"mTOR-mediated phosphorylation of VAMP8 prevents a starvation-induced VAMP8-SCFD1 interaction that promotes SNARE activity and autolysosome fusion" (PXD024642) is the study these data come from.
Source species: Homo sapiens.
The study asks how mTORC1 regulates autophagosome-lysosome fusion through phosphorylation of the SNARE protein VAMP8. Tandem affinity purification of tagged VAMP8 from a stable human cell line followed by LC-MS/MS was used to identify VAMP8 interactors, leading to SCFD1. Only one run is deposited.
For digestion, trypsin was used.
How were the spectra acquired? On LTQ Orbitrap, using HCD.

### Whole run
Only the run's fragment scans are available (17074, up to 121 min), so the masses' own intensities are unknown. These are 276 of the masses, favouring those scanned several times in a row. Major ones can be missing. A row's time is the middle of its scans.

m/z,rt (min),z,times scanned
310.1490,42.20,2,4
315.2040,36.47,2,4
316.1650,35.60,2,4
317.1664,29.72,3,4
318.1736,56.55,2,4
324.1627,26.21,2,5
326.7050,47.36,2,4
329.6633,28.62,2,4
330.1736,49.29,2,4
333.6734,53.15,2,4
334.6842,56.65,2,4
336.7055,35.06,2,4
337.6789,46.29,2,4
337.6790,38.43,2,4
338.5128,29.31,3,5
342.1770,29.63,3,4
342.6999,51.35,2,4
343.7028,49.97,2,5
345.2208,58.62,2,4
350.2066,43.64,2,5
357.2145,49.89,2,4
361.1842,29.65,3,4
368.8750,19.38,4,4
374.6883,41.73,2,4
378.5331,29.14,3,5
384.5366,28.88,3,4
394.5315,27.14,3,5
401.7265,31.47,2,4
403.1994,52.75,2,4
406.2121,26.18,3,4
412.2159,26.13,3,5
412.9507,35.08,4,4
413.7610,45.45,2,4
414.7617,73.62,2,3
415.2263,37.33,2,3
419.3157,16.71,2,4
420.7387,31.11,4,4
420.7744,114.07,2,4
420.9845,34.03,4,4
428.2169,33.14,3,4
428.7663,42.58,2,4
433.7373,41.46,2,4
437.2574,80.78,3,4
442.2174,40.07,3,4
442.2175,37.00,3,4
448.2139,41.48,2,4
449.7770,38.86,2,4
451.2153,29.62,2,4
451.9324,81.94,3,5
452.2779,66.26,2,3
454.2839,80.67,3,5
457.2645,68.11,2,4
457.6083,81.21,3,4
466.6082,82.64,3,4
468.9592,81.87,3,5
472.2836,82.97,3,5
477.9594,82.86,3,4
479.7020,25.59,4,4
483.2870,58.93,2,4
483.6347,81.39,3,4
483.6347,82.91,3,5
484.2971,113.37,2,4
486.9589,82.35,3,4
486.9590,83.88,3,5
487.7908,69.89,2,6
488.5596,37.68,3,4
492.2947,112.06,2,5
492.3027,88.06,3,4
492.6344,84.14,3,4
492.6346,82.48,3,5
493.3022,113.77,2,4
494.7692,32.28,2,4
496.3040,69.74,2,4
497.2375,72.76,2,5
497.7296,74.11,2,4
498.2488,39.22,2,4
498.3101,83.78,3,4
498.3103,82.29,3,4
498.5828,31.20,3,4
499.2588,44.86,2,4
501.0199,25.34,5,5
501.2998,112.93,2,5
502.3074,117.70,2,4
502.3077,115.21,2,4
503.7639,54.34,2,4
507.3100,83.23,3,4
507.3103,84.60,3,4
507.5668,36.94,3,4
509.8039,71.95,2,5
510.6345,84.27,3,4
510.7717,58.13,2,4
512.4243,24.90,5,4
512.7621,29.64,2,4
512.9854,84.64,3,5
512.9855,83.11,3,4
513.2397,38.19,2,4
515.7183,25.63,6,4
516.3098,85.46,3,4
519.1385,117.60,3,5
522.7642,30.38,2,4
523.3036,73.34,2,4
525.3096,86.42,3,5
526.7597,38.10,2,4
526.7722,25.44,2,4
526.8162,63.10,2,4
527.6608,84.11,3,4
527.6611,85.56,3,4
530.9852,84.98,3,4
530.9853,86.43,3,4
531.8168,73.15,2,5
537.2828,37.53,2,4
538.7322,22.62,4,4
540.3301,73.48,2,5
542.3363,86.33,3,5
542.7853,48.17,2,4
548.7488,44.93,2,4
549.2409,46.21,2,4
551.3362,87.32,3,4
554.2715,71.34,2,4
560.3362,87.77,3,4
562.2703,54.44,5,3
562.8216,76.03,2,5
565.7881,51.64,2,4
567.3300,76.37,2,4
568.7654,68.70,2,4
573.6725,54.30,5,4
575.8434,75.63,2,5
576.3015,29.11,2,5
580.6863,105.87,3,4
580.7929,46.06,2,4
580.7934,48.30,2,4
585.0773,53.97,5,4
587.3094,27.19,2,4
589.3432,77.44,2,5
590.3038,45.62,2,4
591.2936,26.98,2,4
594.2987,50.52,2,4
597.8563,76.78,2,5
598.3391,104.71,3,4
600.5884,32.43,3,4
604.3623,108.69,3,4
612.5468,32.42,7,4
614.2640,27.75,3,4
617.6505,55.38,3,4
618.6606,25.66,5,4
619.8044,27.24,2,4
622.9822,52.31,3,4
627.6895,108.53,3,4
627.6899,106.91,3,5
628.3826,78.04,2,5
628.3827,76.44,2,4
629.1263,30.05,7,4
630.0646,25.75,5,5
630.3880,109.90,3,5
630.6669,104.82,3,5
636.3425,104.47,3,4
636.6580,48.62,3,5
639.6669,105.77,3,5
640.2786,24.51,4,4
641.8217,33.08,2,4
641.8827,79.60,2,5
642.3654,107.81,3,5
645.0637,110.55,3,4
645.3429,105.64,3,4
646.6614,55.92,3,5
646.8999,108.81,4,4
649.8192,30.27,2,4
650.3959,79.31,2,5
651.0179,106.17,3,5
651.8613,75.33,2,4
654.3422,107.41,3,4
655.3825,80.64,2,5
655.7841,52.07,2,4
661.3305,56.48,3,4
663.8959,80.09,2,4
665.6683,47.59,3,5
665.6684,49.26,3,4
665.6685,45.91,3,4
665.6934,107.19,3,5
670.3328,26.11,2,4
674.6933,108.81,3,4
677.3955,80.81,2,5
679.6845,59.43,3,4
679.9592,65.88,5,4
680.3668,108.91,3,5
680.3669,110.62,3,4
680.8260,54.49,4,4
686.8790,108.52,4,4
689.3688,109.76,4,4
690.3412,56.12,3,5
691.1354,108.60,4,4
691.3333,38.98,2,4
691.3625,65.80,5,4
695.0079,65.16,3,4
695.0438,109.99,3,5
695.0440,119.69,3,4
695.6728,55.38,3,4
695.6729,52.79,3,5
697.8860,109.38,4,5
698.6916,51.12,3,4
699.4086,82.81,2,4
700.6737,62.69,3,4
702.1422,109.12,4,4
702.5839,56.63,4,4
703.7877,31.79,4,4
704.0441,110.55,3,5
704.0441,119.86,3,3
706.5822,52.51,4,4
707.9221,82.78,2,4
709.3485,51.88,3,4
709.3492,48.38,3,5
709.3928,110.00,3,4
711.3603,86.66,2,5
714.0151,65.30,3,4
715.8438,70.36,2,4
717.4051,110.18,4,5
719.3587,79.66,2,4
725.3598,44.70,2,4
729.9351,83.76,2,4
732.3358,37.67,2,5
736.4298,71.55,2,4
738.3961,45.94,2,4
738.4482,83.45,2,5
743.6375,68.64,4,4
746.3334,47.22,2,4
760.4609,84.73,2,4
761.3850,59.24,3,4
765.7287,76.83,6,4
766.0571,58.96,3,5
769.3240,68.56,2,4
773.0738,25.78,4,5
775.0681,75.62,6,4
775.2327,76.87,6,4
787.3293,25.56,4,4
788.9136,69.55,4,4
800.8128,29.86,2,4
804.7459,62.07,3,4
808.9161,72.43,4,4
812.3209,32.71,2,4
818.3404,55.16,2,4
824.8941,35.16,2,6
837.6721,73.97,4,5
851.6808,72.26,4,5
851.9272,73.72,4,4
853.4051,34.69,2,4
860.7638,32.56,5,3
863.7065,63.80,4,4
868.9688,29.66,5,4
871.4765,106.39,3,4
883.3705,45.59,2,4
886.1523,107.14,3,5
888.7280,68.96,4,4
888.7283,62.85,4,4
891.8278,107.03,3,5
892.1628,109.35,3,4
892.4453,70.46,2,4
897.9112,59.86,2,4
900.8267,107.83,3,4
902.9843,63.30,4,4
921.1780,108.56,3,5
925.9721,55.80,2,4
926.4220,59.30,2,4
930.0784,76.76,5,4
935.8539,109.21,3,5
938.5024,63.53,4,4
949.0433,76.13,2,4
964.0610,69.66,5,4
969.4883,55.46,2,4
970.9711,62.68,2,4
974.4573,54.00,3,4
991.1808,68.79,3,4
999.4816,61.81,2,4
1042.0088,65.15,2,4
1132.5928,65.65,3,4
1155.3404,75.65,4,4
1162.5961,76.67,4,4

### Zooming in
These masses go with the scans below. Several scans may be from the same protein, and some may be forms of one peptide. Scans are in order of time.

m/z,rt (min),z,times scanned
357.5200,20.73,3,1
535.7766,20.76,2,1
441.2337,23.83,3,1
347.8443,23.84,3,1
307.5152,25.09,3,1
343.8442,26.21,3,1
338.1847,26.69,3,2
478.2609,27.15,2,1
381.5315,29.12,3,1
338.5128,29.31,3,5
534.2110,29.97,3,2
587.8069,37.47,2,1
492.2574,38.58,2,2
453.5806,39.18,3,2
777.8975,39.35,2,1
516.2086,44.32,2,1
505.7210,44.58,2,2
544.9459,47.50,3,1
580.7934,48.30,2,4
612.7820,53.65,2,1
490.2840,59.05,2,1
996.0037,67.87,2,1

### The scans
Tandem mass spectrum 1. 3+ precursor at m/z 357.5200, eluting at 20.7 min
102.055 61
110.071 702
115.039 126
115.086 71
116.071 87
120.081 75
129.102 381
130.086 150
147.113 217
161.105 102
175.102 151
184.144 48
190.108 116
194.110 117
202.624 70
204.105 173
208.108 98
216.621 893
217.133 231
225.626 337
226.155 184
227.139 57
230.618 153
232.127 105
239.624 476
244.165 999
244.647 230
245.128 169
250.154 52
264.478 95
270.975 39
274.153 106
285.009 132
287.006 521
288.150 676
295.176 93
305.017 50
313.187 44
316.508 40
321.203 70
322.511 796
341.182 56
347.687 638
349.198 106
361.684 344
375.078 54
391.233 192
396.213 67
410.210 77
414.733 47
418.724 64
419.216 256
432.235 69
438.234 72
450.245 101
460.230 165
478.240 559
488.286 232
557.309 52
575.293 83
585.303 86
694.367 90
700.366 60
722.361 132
Annotated peaks: 102.055: immonium E, 110.071: immonium H, 120.081: immonium F, 129.102: y1-H2O, 130.086: y1-NH3, 147.113: y1, 226.155: y2-H2O, 227.139: y2-NH3, 244.165: y2, 244.647: y4++, 391.233: y3, 488.286: y4
Sequences that fit: {"HKEM[Carbamidomethyl]PFPK": "possible, 60%", "HKE[Carbamidomethyl]MPFPK": "unlikely, 10%"}
Source protein: Beta-casein (CSN2, P02666, Bos taurus), a common contaminant, if the peptide is right

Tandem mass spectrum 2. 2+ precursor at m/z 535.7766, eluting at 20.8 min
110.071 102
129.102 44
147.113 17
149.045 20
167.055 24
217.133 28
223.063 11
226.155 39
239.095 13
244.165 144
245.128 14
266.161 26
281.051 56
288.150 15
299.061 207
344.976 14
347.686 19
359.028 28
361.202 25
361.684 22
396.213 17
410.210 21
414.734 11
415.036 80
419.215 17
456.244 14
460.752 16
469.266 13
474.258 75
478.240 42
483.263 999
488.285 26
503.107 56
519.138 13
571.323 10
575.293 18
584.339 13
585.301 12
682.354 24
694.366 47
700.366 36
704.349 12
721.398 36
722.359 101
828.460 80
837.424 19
Annotated peaks: 110.071: immonium H, 129.102: y1-H2O, 147.113: y1, 226.155: y2-H2O, 244.165: y2, 266.161: b2, 488.285: y4
Sequences that fit: {"HKEM[Carbamidomethyl]PFPK": "unlikely, 30%", "HKE[Carbamidomethyl]MPFPK": "unlikely, 5%"}
Source protein: Beta-casein (CSN2, P02666, Bos taurus), a common contaminant, if the peptide is right

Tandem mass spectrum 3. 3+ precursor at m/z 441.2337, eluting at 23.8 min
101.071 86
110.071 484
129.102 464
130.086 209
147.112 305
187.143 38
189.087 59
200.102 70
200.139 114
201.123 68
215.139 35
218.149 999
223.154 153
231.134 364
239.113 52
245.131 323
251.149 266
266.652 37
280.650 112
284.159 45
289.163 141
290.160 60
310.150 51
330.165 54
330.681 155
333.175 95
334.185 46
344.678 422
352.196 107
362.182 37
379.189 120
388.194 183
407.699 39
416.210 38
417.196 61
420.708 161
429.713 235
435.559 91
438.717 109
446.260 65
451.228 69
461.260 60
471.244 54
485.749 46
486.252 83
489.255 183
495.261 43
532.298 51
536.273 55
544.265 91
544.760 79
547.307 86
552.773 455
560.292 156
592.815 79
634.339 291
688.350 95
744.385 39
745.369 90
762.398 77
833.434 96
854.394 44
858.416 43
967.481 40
Annotated peaks: 101.071: immonium Q, 110.071: immonium H, 129.102: y1-H2O, 130.086: y1-NH3, 147.112: y1, 187.143: int LT-CO, 189.087: int ST, 200.102: int AQ, 200.139: y2-H2O, 201.123: y2-NH3, 215.139: int LT, 218.149: y2, 223.154: a2, 239.113: int TH, 245.131: b4++, 251.149: b2, 280.650: b5++, 310.150: int THA, 330.165: int TLD, 333.175: y3, 334.185: b3-H2O, 344.678: b6++, 352.196: b3, 379.189: b7-H2O++, 388.194: b7++, 417.196: int STLD, 429.713: b8-H2O++, 435.559: precursor-NH3+++, 438.717: b8++, 446.260: y4, 461.260: a4, 471.244: b4-H2O, 485.749: y9++, 486.252: b9-H2O++, 489.255: b4, 495.261: b9++, 532.298: a5, 536.273: y10++, 544.265: b10-NH3++, 547.307: y5, 552.773: b10++, 560.292: b5, 592.815: y11++, 634.339: y6, 688.350: b6, 744.385: y7-H2O, 745.369: y7-NH3, 762.398: y7, 833.434: y8, 858.416: b8-H2O
Sequences that fit: {"HLTHAQSTLDAK": "confident, 99%"}
Source protein: 3-beta-hydroxysteroid-Delta(8),Delta(7)-isomerase (EBP, Q15125)

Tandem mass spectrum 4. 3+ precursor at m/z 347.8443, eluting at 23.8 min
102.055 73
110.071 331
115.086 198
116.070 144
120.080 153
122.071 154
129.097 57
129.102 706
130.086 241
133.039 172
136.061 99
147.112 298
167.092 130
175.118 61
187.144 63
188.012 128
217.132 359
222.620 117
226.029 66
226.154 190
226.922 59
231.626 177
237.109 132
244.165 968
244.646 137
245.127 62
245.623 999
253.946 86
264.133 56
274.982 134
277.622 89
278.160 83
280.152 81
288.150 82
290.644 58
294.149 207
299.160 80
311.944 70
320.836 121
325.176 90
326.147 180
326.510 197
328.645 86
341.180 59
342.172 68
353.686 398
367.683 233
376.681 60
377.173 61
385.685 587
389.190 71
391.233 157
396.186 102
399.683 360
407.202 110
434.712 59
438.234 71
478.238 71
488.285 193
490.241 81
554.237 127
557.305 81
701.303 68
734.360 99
Annotated peaks: 102.055: immonium E, 110.071: immonium H, 120.080: immonium F, 129.102: y1-H2O, 130.086: y1-NH3, 147.112: y1, 226.154: y2-H2O, 244.165: y2, 244.646: y4++, 277.622: b4++, 326.147: b5++, 391.233: y3, 399.683: b6++, 488.285: y4, 554.237: b4
Sequences that fit: {"[Formyl]-HKEMPFPK": "likely, 80%"}
Source protein: Beta-casein (CSN2, P02666, Bos taurus), a common contaminant, if the peptide is right

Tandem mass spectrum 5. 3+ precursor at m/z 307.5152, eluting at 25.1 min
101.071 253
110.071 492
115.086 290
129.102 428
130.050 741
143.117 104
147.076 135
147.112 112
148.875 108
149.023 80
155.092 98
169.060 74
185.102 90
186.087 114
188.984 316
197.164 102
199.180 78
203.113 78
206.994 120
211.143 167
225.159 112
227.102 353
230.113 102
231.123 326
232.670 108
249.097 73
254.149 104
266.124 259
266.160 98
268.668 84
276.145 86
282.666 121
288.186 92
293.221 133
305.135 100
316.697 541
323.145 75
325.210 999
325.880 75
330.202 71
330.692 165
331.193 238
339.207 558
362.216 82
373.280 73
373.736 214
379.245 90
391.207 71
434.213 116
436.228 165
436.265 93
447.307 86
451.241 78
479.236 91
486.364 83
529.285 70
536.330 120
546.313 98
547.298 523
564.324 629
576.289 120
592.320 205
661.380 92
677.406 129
Annotated peaks: 227.102: b2-NH3, 282.666: y4++, 330.692: y5-NH3++, 339.207: y5++, 436.228: y3, 546.313: y4-H2O, 547.298: y4-NH3, 564.324: y4, 677.406: y5
Sequences that fit: {"KDLKNFR": "probable, 85%"}
Source protein: Spastin (SPAST, Q9UBP0)

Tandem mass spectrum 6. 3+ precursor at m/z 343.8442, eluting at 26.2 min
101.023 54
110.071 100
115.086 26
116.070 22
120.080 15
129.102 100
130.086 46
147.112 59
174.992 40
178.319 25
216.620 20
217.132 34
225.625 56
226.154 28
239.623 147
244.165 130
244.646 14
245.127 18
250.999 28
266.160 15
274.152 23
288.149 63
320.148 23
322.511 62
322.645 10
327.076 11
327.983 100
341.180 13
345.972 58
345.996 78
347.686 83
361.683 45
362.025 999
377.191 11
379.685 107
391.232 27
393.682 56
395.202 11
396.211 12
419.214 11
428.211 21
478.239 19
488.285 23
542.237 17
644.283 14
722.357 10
Annotated peaks: 110.071: immonium H, 120.080: immonium F, 129.102: y1-H2O, 130.086: y1-NH3, 147.112: y1, 226.154: y2-H2O, 244.165: y2, 244.646: y4++, 266.160: b2, 320.148: b5++, 322.511: precursor-CH4SO+++, 377.191: b3-H2O, 391.232: y3, 393.682: b6++, 395.202: b3, 478.239: b4-CH4SO, 488.285: y4, 542.237: b4, 722.357: b6-CH4SO
Sequences that fit: {"HKEM[Oxidation]PFPK": "confident, 99%"}
Source protein: Beta-casein (CSN2, P02666, Bos taurus), a common contaminant

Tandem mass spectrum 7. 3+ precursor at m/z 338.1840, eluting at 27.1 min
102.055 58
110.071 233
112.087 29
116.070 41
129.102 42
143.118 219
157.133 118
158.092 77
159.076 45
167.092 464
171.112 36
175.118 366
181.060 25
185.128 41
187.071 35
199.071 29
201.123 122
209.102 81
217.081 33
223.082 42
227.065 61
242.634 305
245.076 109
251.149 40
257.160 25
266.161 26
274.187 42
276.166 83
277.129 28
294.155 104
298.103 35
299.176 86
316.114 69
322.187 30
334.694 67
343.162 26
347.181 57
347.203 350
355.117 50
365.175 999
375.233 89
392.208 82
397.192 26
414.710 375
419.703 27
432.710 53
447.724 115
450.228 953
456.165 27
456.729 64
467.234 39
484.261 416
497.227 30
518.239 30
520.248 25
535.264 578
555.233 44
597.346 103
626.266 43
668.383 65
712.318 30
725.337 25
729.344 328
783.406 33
Annotated peaks: 110.071: immonium H, 112.087: immonium R-NH3, 143.118: int AV-CO, 157.133: a2, 158.092: y1-NH3, 171.112: int AV, 175.118: y1, 185.128: b2, 201.123: int TV, 257.160: y2-NH3, 266.161: int VH[Carbamidomethyl]-CO, 274.187: y2, 294.155: int VH[Carbamidomethyl], 355.117: int H[Carbamidomethyl]C[Carbamidomethyl], 365.175: y5++, 375.233: y3, 414.710: y6++, 450.228: y7++, 456.165: int H[Carbamidomethyl]C[Carbamidomethyl]T, 518.239: y4-NH3, 535.264: y4, 555.233: int VH[Carbamidomethyl]C[Carbamidomethyl]T, 712.318: y5-NH3, 729.344: y5
Sequences that fit: {"IAVH[Carbamidomethyl]C[Carbamidomethyl]TVR": "probable, 90%"}
Source protein: Large ribosomal subunit protein uL5 (RPL11, P62913)

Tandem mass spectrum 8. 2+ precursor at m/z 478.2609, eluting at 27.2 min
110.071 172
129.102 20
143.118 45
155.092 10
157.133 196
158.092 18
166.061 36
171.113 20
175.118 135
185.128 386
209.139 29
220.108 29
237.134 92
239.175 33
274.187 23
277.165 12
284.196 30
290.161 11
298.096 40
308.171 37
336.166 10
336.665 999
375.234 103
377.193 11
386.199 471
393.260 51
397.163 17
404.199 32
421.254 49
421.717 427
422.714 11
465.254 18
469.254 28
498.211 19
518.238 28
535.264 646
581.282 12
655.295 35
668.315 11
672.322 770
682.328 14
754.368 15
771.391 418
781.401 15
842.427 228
Against scan 7, this peptide measures about 57.02 Da lighter. The peaks in common include that scan's b2, y1, y2, y3 and y4. Moved by the same mass, divided by the ion's charge: scan 7's y5 to 672.322, y5++ to 336.665, y6++ to 386.199, y7++ to 421.717.
Annotated peaks: 110.071: immonium H, 143.118: int AV-CO, 157.133: a2, 158.092: y1-NH3, 171.113: int AV, 175.118: y1, 185.128: b2, 209.139: int VH-CO, 237.134: int VH, 274.187: y2, 284.196: b3, 298.096: int HC[Carbamidomethyl], 308.171: int AVH, 336.665: y5++, 375.234: y3, 377.193: y6-H2O++, 386.199: y6++, 393.260: a4, 397.163: int VHC[Carbamidomethyl], 421.254: b4, 421.717: y7++, 469.254: precursor-H2O++, 498.211: int VHC[Carbamidomethyl]T, 518.238: y4-NH3, 535.264: y4, 581.282: b5, 655.295: y5-NH3, 672.322: y5, 682.328: b6, 754.368: y6-NH3, 771.391: y6, 781.401: b7, 842.427: y7
Sequences that fit: {"IAVHC[Carbamidomethyl]TVR": "confident, 99%"}
Source protein: Large ribosomal subunit protein uL5 (RPL11, P62913)

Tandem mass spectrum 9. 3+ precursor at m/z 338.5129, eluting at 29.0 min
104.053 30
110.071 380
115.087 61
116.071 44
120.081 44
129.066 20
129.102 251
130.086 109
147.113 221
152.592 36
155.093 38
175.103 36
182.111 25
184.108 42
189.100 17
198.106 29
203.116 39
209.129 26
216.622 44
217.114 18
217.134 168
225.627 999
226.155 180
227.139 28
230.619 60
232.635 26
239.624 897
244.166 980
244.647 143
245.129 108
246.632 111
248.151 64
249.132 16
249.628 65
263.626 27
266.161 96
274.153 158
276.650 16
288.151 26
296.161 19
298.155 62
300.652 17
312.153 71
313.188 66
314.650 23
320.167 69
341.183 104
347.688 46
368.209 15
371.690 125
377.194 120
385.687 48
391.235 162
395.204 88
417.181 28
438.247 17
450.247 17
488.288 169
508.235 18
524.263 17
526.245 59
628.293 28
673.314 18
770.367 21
Against scan 6, this peptide measures about 15.99 Da lighter. Shared peaks include that scan's b2, b3, y1, y2, y3, y4 and y4++. Shifted by that mass, divided by the ion's charge: scan 6's b4 to 526.245, b5++ to 312.153, b6++ to 385.687.
Annotated peaks: 104.053: immonium M, 110.071: immonium H, 120.081: immonium F, 129.102: y1-H2O, 130.086: y1-NH3, 147.113: y1, 189.100: b3-H2O++, 198.106: b3++, 217.134: int PF-CO, 226.155: y2-H2O, 227.139: y2-NH3, 244.166: y2, 244.647: y4++, 245.129: int PF, 248.151: b2-H2O, 249.132: b2-NH3, 263.626: b4++, 266.161: b2, 312.153: b5++, 377.194: b3-H2O, 385.687: b6++, 391.235: y3, 395.204: b3, 488.288: y4, 508.235: b4-H2O, 526.245: b4, 770.367: b6
Sequences that fit: {"HKEMPFPK": "confident, 99%"}
Source protein: Beta-casein (CSN2, P02666, Bos taurus), a common contaminant

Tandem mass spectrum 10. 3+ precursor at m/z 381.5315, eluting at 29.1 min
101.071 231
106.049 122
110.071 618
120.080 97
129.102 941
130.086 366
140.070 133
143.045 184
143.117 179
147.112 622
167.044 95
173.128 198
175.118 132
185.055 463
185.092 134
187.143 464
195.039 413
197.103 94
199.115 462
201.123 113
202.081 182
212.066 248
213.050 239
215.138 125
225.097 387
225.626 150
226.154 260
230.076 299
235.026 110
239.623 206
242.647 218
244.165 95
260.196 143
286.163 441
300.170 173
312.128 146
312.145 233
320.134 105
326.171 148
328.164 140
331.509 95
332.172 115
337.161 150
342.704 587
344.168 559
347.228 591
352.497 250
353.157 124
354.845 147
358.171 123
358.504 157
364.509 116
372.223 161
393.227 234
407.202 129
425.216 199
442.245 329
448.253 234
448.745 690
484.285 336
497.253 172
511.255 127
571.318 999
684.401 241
Annotated peaks: 101.071: immonium Q, 110.071: immonium H, 129.102: y1-H2O, 130.086: y1-NH3, 147.112: y1, 173.128: int LS-CO, 187.143: int TL-CO, 197.103: int SH-CO, 201.123: int LS, 202.081: a2, 212.066: b2-H2O, 213.050: b2-NH3, 215.138: int TL, 225.097: int SH, 230.076: b2, 242.647: y4++, 260.196: y2, 286.163: y5++, 312.128: int SHS, 342.704: y6++, 347.228: y3, 393.227: y7++, 425.216: int LSHS, 448.253: y8-H2O++, 448.745: y8-NH3++, 484.285: y4, 571.318: y5, 684.401: y6
Sequences that fit: {"DNQTLSHSLK": "confident, 99%"}
Source protein: Vesicle transport protein USE1 (USE1, Q9NZ43)

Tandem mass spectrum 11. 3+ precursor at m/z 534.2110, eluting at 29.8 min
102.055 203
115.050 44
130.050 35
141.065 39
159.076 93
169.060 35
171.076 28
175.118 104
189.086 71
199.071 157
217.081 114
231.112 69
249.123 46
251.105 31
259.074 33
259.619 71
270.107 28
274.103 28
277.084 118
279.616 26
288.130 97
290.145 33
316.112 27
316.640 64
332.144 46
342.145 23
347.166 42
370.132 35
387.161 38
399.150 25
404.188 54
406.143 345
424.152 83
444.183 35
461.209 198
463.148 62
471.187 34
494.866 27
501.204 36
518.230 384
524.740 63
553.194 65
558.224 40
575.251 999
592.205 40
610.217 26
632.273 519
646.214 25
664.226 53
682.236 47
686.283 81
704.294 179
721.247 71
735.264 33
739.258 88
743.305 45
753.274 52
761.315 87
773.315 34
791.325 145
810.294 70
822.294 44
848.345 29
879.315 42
Annotated peaks: -
Sequences that fit: no confident match

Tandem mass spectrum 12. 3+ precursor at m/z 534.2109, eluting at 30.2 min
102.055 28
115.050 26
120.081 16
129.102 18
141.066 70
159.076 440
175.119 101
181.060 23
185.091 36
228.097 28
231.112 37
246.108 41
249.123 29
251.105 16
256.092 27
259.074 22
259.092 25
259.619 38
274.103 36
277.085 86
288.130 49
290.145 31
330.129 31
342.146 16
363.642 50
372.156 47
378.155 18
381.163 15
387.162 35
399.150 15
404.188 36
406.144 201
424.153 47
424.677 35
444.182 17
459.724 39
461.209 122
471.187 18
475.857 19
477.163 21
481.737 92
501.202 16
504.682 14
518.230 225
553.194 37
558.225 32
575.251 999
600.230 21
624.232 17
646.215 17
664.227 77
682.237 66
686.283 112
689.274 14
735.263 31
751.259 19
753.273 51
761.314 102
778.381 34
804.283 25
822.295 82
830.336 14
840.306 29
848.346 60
Annotated peaks: -
Sequences that fit: none found

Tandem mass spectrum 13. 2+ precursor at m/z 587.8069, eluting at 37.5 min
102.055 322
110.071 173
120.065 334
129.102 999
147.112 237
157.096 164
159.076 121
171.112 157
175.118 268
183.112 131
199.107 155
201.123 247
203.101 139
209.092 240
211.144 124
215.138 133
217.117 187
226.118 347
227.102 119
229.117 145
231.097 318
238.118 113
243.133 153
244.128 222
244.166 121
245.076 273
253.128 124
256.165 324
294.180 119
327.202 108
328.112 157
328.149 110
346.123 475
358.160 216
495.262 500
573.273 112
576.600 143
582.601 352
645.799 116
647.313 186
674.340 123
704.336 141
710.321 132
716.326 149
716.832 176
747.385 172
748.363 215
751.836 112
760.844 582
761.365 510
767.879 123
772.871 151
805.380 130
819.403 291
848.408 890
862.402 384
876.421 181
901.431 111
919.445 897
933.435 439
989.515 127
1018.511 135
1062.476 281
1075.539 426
Annotated peaks: 102.055: immonium E, 129.102: a2, 157.096: b2, 175.118: y1, 256.165: b3, 327.202: b4, 674.340: y5, 848.408: y7, 901.431: y8-H2O, 919.445: y8, 1018.511: y9, 1075.539: y10
Sequences that fit: {"VGVASSE[Carbamidomethyl]ELAR": "unlikely, 35%", "VGVASSEE[Carbamidomethyl]LAR": "unlikely, 35%"}
Source protein: Synaptosomal-associated protein 29 (SNAP29, O95721), if the peptide is right

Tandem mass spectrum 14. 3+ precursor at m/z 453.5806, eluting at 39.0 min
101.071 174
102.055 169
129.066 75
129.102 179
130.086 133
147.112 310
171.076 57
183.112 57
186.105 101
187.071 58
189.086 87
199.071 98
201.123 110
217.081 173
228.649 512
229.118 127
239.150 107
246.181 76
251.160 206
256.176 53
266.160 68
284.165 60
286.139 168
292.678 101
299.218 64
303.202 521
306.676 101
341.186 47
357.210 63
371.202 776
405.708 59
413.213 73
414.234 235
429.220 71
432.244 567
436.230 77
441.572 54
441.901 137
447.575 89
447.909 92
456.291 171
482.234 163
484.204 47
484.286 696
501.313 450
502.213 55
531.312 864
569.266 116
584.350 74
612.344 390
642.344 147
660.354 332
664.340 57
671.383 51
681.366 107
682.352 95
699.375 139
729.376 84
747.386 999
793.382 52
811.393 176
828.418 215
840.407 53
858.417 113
Annotated peaks: 102.055: immonium E, 129.102: y1-H2O, 130.086: y1-NH3, 147.112: y1, 239.150: b2-NH3, 256.176: b2, 266.160: y5++, 286.139: int SPT, 306.676: b6++, 341.186: b7-H2O++, 405.708: b8-H2O++, 447.575: precursor-H2O+++, 447.909: precursor-H2O+++ isotope, 531.312: y5, 584.350: a6, 612.344: b6, 642.344: y6-H2O, 660.354: y6, 671.383: a7, 681.366: b7-H2O, 682.352: b7-NH3, 699.375: b7, 729.376: y7-H2O, 747.386: y7, 811.393: b8-NH3, 828.418: b8
Sequences that fit: {"VRSPTASELAAEK": "likely, 70%"}

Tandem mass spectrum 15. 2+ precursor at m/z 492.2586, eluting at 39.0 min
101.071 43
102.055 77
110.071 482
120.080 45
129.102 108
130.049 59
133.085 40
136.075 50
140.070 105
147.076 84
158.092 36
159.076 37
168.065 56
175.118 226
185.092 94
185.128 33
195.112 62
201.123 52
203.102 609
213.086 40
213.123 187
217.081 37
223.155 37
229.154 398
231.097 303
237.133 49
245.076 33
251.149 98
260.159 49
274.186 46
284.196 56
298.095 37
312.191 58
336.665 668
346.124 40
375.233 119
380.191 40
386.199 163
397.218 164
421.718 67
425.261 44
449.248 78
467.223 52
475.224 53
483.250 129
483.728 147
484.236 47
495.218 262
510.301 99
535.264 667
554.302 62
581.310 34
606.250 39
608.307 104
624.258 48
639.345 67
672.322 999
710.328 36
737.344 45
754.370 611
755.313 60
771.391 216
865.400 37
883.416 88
Compared with scan 8, this peptide measures about 28.00 Da heavier. Recurring here: scan 8's y2, y3, y4, y5, y5++, y6, y6++ and y7++. Shifted by that mass: scan 8's b2 to 213.123, b3 to 312.191, b4 to 449.248, b6 to 710.328.
Annotated peaks: 110.071: immonium H, 158.092: y1-NH3, 175.118: y1, 185.128: a2, 195.112: b2-H2O, 201.123: int TV, 213.123: b2, 237.133: int VH, 274.186: y2, 284.196: a3, 298.095: int HC[Carbamidomethyl], 312.191: b3, 336.665: y5++, 375.233: y3, 386.199: y6++, 421.718: y7++, 449.248: b4, 483.250: precursor-H2O++, 535.264: y4, 672.322: y5, 710.328: b6, 754.370: y6-NH3, 771.391: y6
Sequences that fit: {"[Formyl]-IAVHC[Carbamidomethyl]TVR": "probable, 85%"}
Source protein: Large ribosomal subunit protein uL5 (RPL11, P62913)

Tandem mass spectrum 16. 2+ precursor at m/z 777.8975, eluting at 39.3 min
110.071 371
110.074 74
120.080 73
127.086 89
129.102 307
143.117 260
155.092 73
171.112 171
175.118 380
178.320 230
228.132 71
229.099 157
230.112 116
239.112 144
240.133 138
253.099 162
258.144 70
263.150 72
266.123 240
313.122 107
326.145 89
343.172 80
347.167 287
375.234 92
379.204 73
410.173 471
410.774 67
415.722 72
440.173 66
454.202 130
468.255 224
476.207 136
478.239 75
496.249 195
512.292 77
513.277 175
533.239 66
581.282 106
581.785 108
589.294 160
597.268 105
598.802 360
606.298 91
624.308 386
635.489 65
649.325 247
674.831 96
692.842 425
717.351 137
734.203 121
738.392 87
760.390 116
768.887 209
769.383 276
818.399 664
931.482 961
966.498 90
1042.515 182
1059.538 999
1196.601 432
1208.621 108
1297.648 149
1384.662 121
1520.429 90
Annotated peaks: 110.071: immonium H, 143.117: a2, 171.112: b2, 175.118: y1, 230.112: int TQ, 239.112: int TH, 240.133: b3-H2O, 258.144: b3, 266.123: int HQ, 326.145: int STH, 347.167: y3, 379.204: int HQI, 454.202: int STHQ, 468.255: a5, 476.207: y4, 478.239: b5-H2O, 496.249: b5, 589.294: y5, 598.802: y10++, 606.298: b6-H2O, 624.308: b6, 649.325: y11++, 692.842: y12++, 717.351: y6, 768.887: precursor-H2O++, 769.383: precursor-NH3++, 818.399: y7, 931.482: y8, 966.498: b9, 1042.515: y9-NH3, 1059.538: y9, 1196.601: y10, 1208.621: b11, 1297.648: y11
Sequences that fit: {"AVSTHQITQLEGDR": "confident, 99%"}
Source protein: Syntaxin-8 (STX8, Q9UNK0)

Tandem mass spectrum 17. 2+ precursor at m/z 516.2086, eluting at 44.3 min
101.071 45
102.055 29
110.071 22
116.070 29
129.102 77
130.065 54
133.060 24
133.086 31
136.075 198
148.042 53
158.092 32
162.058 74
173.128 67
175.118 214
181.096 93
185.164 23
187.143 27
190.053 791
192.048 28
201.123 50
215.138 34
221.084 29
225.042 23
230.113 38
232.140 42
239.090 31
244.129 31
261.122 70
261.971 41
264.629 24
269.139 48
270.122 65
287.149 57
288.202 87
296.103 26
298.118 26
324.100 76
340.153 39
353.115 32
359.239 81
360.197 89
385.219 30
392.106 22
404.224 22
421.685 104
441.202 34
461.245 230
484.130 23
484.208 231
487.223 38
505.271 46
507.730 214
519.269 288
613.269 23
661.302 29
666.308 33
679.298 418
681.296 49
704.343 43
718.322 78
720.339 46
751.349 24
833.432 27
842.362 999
Annotated peaks: 136.075: immonium Y, 158.092: y1-NH3, 162.058: a1, 175.118: y1, 190.053: b1, 288.202: y2, 296.103: int YC[Carbamidomethyl]-CO, 324.100: int YC[Carbamidomethyl], 340.153: y5++, 353.115: b2, 359.239: y3, 392.106: int C[Carbamidomethyl]C[Carbamidomethyl]A, 421.685: y6++, 484.130: int YC[Carbamidomethyl]C[Carbamidomethyl], 484.208: precursor-CH4SO++, 519.269: y4, 679.298: y5, 842.362: y6
Sequences that fit: {"[Acetyl]-M[Oxidation]YC[Carbamidomethyl]C[Carbamidomethyl]ALR": "confident, 99%"}
Source protein: Keratin-associated protein 3-1 (KRTAP3-1, Q9BYR8) (or a close relative)

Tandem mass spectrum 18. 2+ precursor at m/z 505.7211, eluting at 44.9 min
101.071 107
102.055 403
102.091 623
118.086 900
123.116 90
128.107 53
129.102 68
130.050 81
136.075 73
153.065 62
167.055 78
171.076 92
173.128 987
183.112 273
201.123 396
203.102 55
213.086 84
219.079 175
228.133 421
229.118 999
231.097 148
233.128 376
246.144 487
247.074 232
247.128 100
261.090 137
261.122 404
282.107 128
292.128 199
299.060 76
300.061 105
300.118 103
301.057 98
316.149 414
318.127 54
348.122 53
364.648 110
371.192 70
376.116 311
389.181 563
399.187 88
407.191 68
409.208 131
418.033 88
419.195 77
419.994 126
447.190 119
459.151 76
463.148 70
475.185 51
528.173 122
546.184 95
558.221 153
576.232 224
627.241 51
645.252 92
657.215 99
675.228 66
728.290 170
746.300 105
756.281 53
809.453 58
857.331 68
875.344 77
Annotated peaks: 102.055: immonium E, 118.086: y1, 173.128: a2, 183.112: b2-H2O, 201.123: b2, 229.118: y2-H2O, 247.128: y2, 300.118: int EST-H2O, 316.149: b3, 318.127: int EST, 348.122: int MES, 376.116: int DME, 419.195: a4, 447.190: b4, 463.148: int DMES, 475.185: int VDME, 558.221: b5-H2O, 576.232: b5, 645.252: b6-H2O, 746.300: b7-H2O, 875.344: b8-H2O
Sequences that fit: {"TVDMESTEV": "confident, 99%"}
Source protein: Alpha-S2-casein (CSN1S2, P02663, Bos taurus), a common contaminant

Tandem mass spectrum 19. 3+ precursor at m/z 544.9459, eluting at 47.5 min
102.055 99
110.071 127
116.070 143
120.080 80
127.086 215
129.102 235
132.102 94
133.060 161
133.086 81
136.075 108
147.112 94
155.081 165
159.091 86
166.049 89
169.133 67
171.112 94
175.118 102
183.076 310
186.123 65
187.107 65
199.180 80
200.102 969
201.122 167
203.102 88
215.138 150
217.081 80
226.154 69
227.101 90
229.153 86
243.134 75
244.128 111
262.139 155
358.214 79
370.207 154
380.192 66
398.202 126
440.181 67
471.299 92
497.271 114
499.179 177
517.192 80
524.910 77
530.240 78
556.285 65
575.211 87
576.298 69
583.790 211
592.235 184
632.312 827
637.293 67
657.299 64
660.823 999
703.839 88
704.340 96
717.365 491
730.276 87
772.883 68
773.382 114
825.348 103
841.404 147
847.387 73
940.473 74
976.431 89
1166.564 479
Annotated peaks: 102.055: immonium E, 110.071: immonium H, 127.086: int GP-CO, 129.102: y1-H2O, 147.112: y1, 155.081: int GP, 171.112: int IG, 183.076: b2-NH3, 200.102: b2, 215.138: int LE-CO, 227.101: int PE, 243.134: int LE, 244.128: y2-H2O, 262.139: y2, 370.207: b4, 380.192: int HLE, 583.790: y10++, 632.312: y11++, 660.823: y12++, 704.340: y6, 717.365: y13++, 772.883: y14-NH3++, 773.382: y14-NH3++ isotope, 841.404: y7, 940.473: y8, 1166.564: y10
Sequences that fit: {"AQIGPPEVHLEAEDK": "confident, 99%"}
Source protein: Interferon alpha/beta receptor 1 (IFNAR1, P17181)

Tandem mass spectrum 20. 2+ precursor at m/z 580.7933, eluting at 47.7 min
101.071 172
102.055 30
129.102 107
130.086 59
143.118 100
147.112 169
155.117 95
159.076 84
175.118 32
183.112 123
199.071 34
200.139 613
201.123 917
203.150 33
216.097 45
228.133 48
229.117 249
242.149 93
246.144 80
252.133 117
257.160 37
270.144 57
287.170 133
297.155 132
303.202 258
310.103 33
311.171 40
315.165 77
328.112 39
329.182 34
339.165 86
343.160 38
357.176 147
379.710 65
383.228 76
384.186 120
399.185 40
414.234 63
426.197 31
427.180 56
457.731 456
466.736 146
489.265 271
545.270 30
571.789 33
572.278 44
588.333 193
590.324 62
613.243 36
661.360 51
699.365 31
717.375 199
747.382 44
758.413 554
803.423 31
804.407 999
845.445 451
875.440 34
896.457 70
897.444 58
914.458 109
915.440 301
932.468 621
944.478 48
Annotated peaks: 102.055: immonium E, 129.102: y1-H2O, 130.086: y1-NH3, 147.112: y1, 252.133: int PTA-H2O, 270.144: int PTA, 315.165: y2-H2O, 329.182: a4, 339.165: b4-H2O, 357.176: b4, 426.197: b5-H2O, 571.789: precursor-H2O++, 572.278: precursor-NH3++, 588.333: y5, 699.365: y6-H2O, 717.375: y6, 804.407: y7, 875.440: y8
Sequences that fit: {"SPTASELAAE[Carbamidomethyl]K": "unlikely, 35%"}

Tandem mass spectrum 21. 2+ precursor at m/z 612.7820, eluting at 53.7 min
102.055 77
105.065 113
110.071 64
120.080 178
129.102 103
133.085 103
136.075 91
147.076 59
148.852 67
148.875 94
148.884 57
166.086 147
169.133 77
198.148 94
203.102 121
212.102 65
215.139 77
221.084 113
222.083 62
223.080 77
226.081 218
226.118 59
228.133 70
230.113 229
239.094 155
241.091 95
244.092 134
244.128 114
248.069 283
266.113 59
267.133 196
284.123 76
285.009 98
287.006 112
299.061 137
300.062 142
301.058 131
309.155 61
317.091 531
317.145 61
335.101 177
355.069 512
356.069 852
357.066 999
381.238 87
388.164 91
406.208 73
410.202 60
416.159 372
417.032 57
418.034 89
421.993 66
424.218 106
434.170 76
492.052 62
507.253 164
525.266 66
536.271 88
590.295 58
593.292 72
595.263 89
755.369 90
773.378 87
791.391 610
Annotated peaks: 120.080: immonium F, 166.086: y1, 226.118: int GPA, 248.069: b2, 267.133: y2, 317.091: b3-H2O, 335.101: b3, 416.159: b4-H2O, 424.218: int PTGPA, 434.170: b4, 525.266: int PTGPAT, 536.271: y5, 593.292: y6, 773.378: y8-H2O, 791.391: y8
Sequences that fit: {"SC[Carbamidomethyl]SVPTGPATTF": "confident, 99%"}
Source protein: Keratin-associated protein 3-1 (KRTAP3-1, Q9BYR8) (or a close relative)

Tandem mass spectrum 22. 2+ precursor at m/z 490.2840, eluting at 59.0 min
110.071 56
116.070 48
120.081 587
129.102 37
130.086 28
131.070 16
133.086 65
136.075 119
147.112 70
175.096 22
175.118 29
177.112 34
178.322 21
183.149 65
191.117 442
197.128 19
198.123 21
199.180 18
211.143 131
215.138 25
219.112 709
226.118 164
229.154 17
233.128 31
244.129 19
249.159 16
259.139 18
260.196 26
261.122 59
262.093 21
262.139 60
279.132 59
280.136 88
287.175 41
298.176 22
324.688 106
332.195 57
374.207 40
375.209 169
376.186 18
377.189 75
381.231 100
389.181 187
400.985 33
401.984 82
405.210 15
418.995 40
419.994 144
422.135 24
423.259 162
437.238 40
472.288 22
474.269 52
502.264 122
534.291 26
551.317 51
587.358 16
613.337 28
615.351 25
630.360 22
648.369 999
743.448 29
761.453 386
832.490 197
Annotated peaks: 120.081: immonium F, 129.102: y1-H2O, 130.086: y1-NH3, 136.075: immonium Y, 147.112: y1, 183.149: int LP-CO, 191.117: a2, 198.123: int PQ-CO, 211.143: int LP, 219.112: b2, 226.118: int PQ, 260.196: y2, 324.688: y5++, 332.195: b3, 381.231: y6++, 389.181: int PQY, 405.210: int QYL, 423.259: y3, 502.264: int LPQY, 534.291: y4-NH3, 551.317: y4, 648.369: y5, 761.453: y6, 832.490: y7
Sequences that fit: {"FALPQYLK": "confident, 99%"}
Source protein: Alpha-S2-casein (CSN1S2, P02663, Bos taurus), a common contaminant

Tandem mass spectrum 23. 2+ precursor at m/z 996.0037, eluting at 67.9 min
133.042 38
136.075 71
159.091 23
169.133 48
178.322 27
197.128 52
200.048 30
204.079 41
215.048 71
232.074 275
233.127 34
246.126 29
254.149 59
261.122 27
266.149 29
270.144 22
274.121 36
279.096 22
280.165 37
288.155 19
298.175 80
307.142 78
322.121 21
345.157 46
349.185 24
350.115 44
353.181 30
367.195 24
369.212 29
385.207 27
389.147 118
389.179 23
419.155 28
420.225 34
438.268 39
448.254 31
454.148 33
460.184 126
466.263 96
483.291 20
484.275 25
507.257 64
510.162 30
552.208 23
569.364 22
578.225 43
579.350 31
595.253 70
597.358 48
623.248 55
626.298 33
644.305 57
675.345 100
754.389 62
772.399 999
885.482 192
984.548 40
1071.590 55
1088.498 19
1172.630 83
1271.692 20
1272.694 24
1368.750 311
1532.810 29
Annotated peaks: 133.042: immonium C(cam), 136.075: immonium Y, 169.133: int PV-CO, 197.128: int PV, 204.079: a2, 232.074: b2, 233.127: int YP-CO, 246.126: int C[Carbamidomethyl]L-CO, 261.122: int YP, 266.149: int PPA, 270.144: int VTS-H2O, 274.121: int C[Carbamidomethyl]L, 279.096: int DY, 280.165: int PVT-H2O, 288.155: int VTS, 298.175: int PVT, 307.142: y2, 345.157: b3, 353.181: int PPAS, 369.212: int PASL, 385.207: int PVTS, 389.147: int C[Carbamidomethyl]LD, 420.225: y3, 460.184: b4, 466.263: int PPASL, 484.275: int PVTSV, 507.257: y4, 552.208: int C[Carbamidomethyl]LDY, 595.253: a5, 597.358: int PVTSVL, 623.248: b5, 626.298: int PPASLC[Carbamidomethyl], 675.345: y6, 754.389: y7-H2O, 772.399: y7, 885.482: y8, 984.548: y9, 1071.590: y10, 1088.498: b10-H2O, 1172.630: y11, 1271.692: y12, 1272.694: y12 isotope, 1368.750: y13
Sequences that fit: {"AC[Carbamidomethyl]LDYPVTSVLPPASLC[Carbamidomethyl]K": "confident, 99%"}
Source protein: Pituitary tumor-transforming gene 1 protein-interacting protein (PTTG1IP, P53801)

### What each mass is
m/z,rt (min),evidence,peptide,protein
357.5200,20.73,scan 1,HKEM[Carbamidomethyl]PFPK (uncertain),"CSN2 of Bos taurus, a contaminant, if the peptide is right"
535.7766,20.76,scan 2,HKEM[Carbamidomethyl]PFPK (only a guess),"CSN2 of Bos taurus, a contaminant, if the peptide is right"
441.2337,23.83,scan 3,HLTHAQSTLDAK,EBP
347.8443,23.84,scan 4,[Formyl]-HKEMPFPK (uncertain),"CSN2 of Bos taurus, a contaminant, if the peptide is right"
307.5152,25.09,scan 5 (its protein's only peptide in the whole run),KDLKNFR,SPAST (rests on one peptide)
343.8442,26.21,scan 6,HKEM[Oxidation]PFPK,"CSN2 of Bos taurus, a contaminant"
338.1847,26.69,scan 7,IAVH[Carbamidomethyl]C[Carbamidomethyl]TVR,RPL11
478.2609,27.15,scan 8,IAVHC[Carbamidomethyl]TVR,RPL11
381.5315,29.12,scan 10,DNQTLSHSLK,USE1
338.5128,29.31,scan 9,HKEMPFPK,"CSN2 of Bos taurus, a contaminant"
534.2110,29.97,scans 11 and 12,no label,-
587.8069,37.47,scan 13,VGVASSE[Carbamidomethyl]ELAR (only a guess),"SNAP29, if the peptide is right"
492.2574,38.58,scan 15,[Formyl]-IAVHC[Carbamidomethyl]TVR,RPL11
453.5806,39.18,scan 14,VRSPTASELAAEK (uncertain),-
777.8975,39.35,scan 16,AVSTHQITQLEGDR,STX8
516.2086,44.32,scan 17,[Acetyl]-M[Oxidation]YC[Carbamidomethyl]C[Carbamidomethyl]ALR,KRTAP3-1 (or a close relative)
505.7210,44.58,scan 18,TVDMESTEV,"CSN1S2 of Bos taurus, a contaminant"
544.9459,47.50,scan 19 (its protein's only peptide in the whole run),AQIGPPEVHLEAEDK,IFNAR1 (rests on one peptide)
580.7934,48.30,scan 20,SPTASELAAE[Carbamidomethyl]K (only a guess),-
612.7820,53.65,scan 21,SC[Carbamidomethyl]SVPTGPATTF,KRTAP3-1 (or a close relative)
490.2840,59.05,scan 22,FALPQYLK,"CSN1S2 of Bos taurus, a contaminant"
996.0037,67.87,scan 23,AC[Carbamidomethyl]LDYPVTSVLPPASLC[Carbamidomethyl]K,PTTG1IP

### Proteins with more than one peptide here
- Scans 17 and 21: 2 peptides of Keratin-associated protein 3-1 (KRTAP3-1, Q9BYR8). These scans cover residues 1-19 of its 98 residues.
- Scans 18 and 22: 2 peptides of Alpha-S2-casein (CSN1S2, P02663, Bos taurus), a common contaminant. These scans cover residues 153-161 and 189-196 of its 222 residues.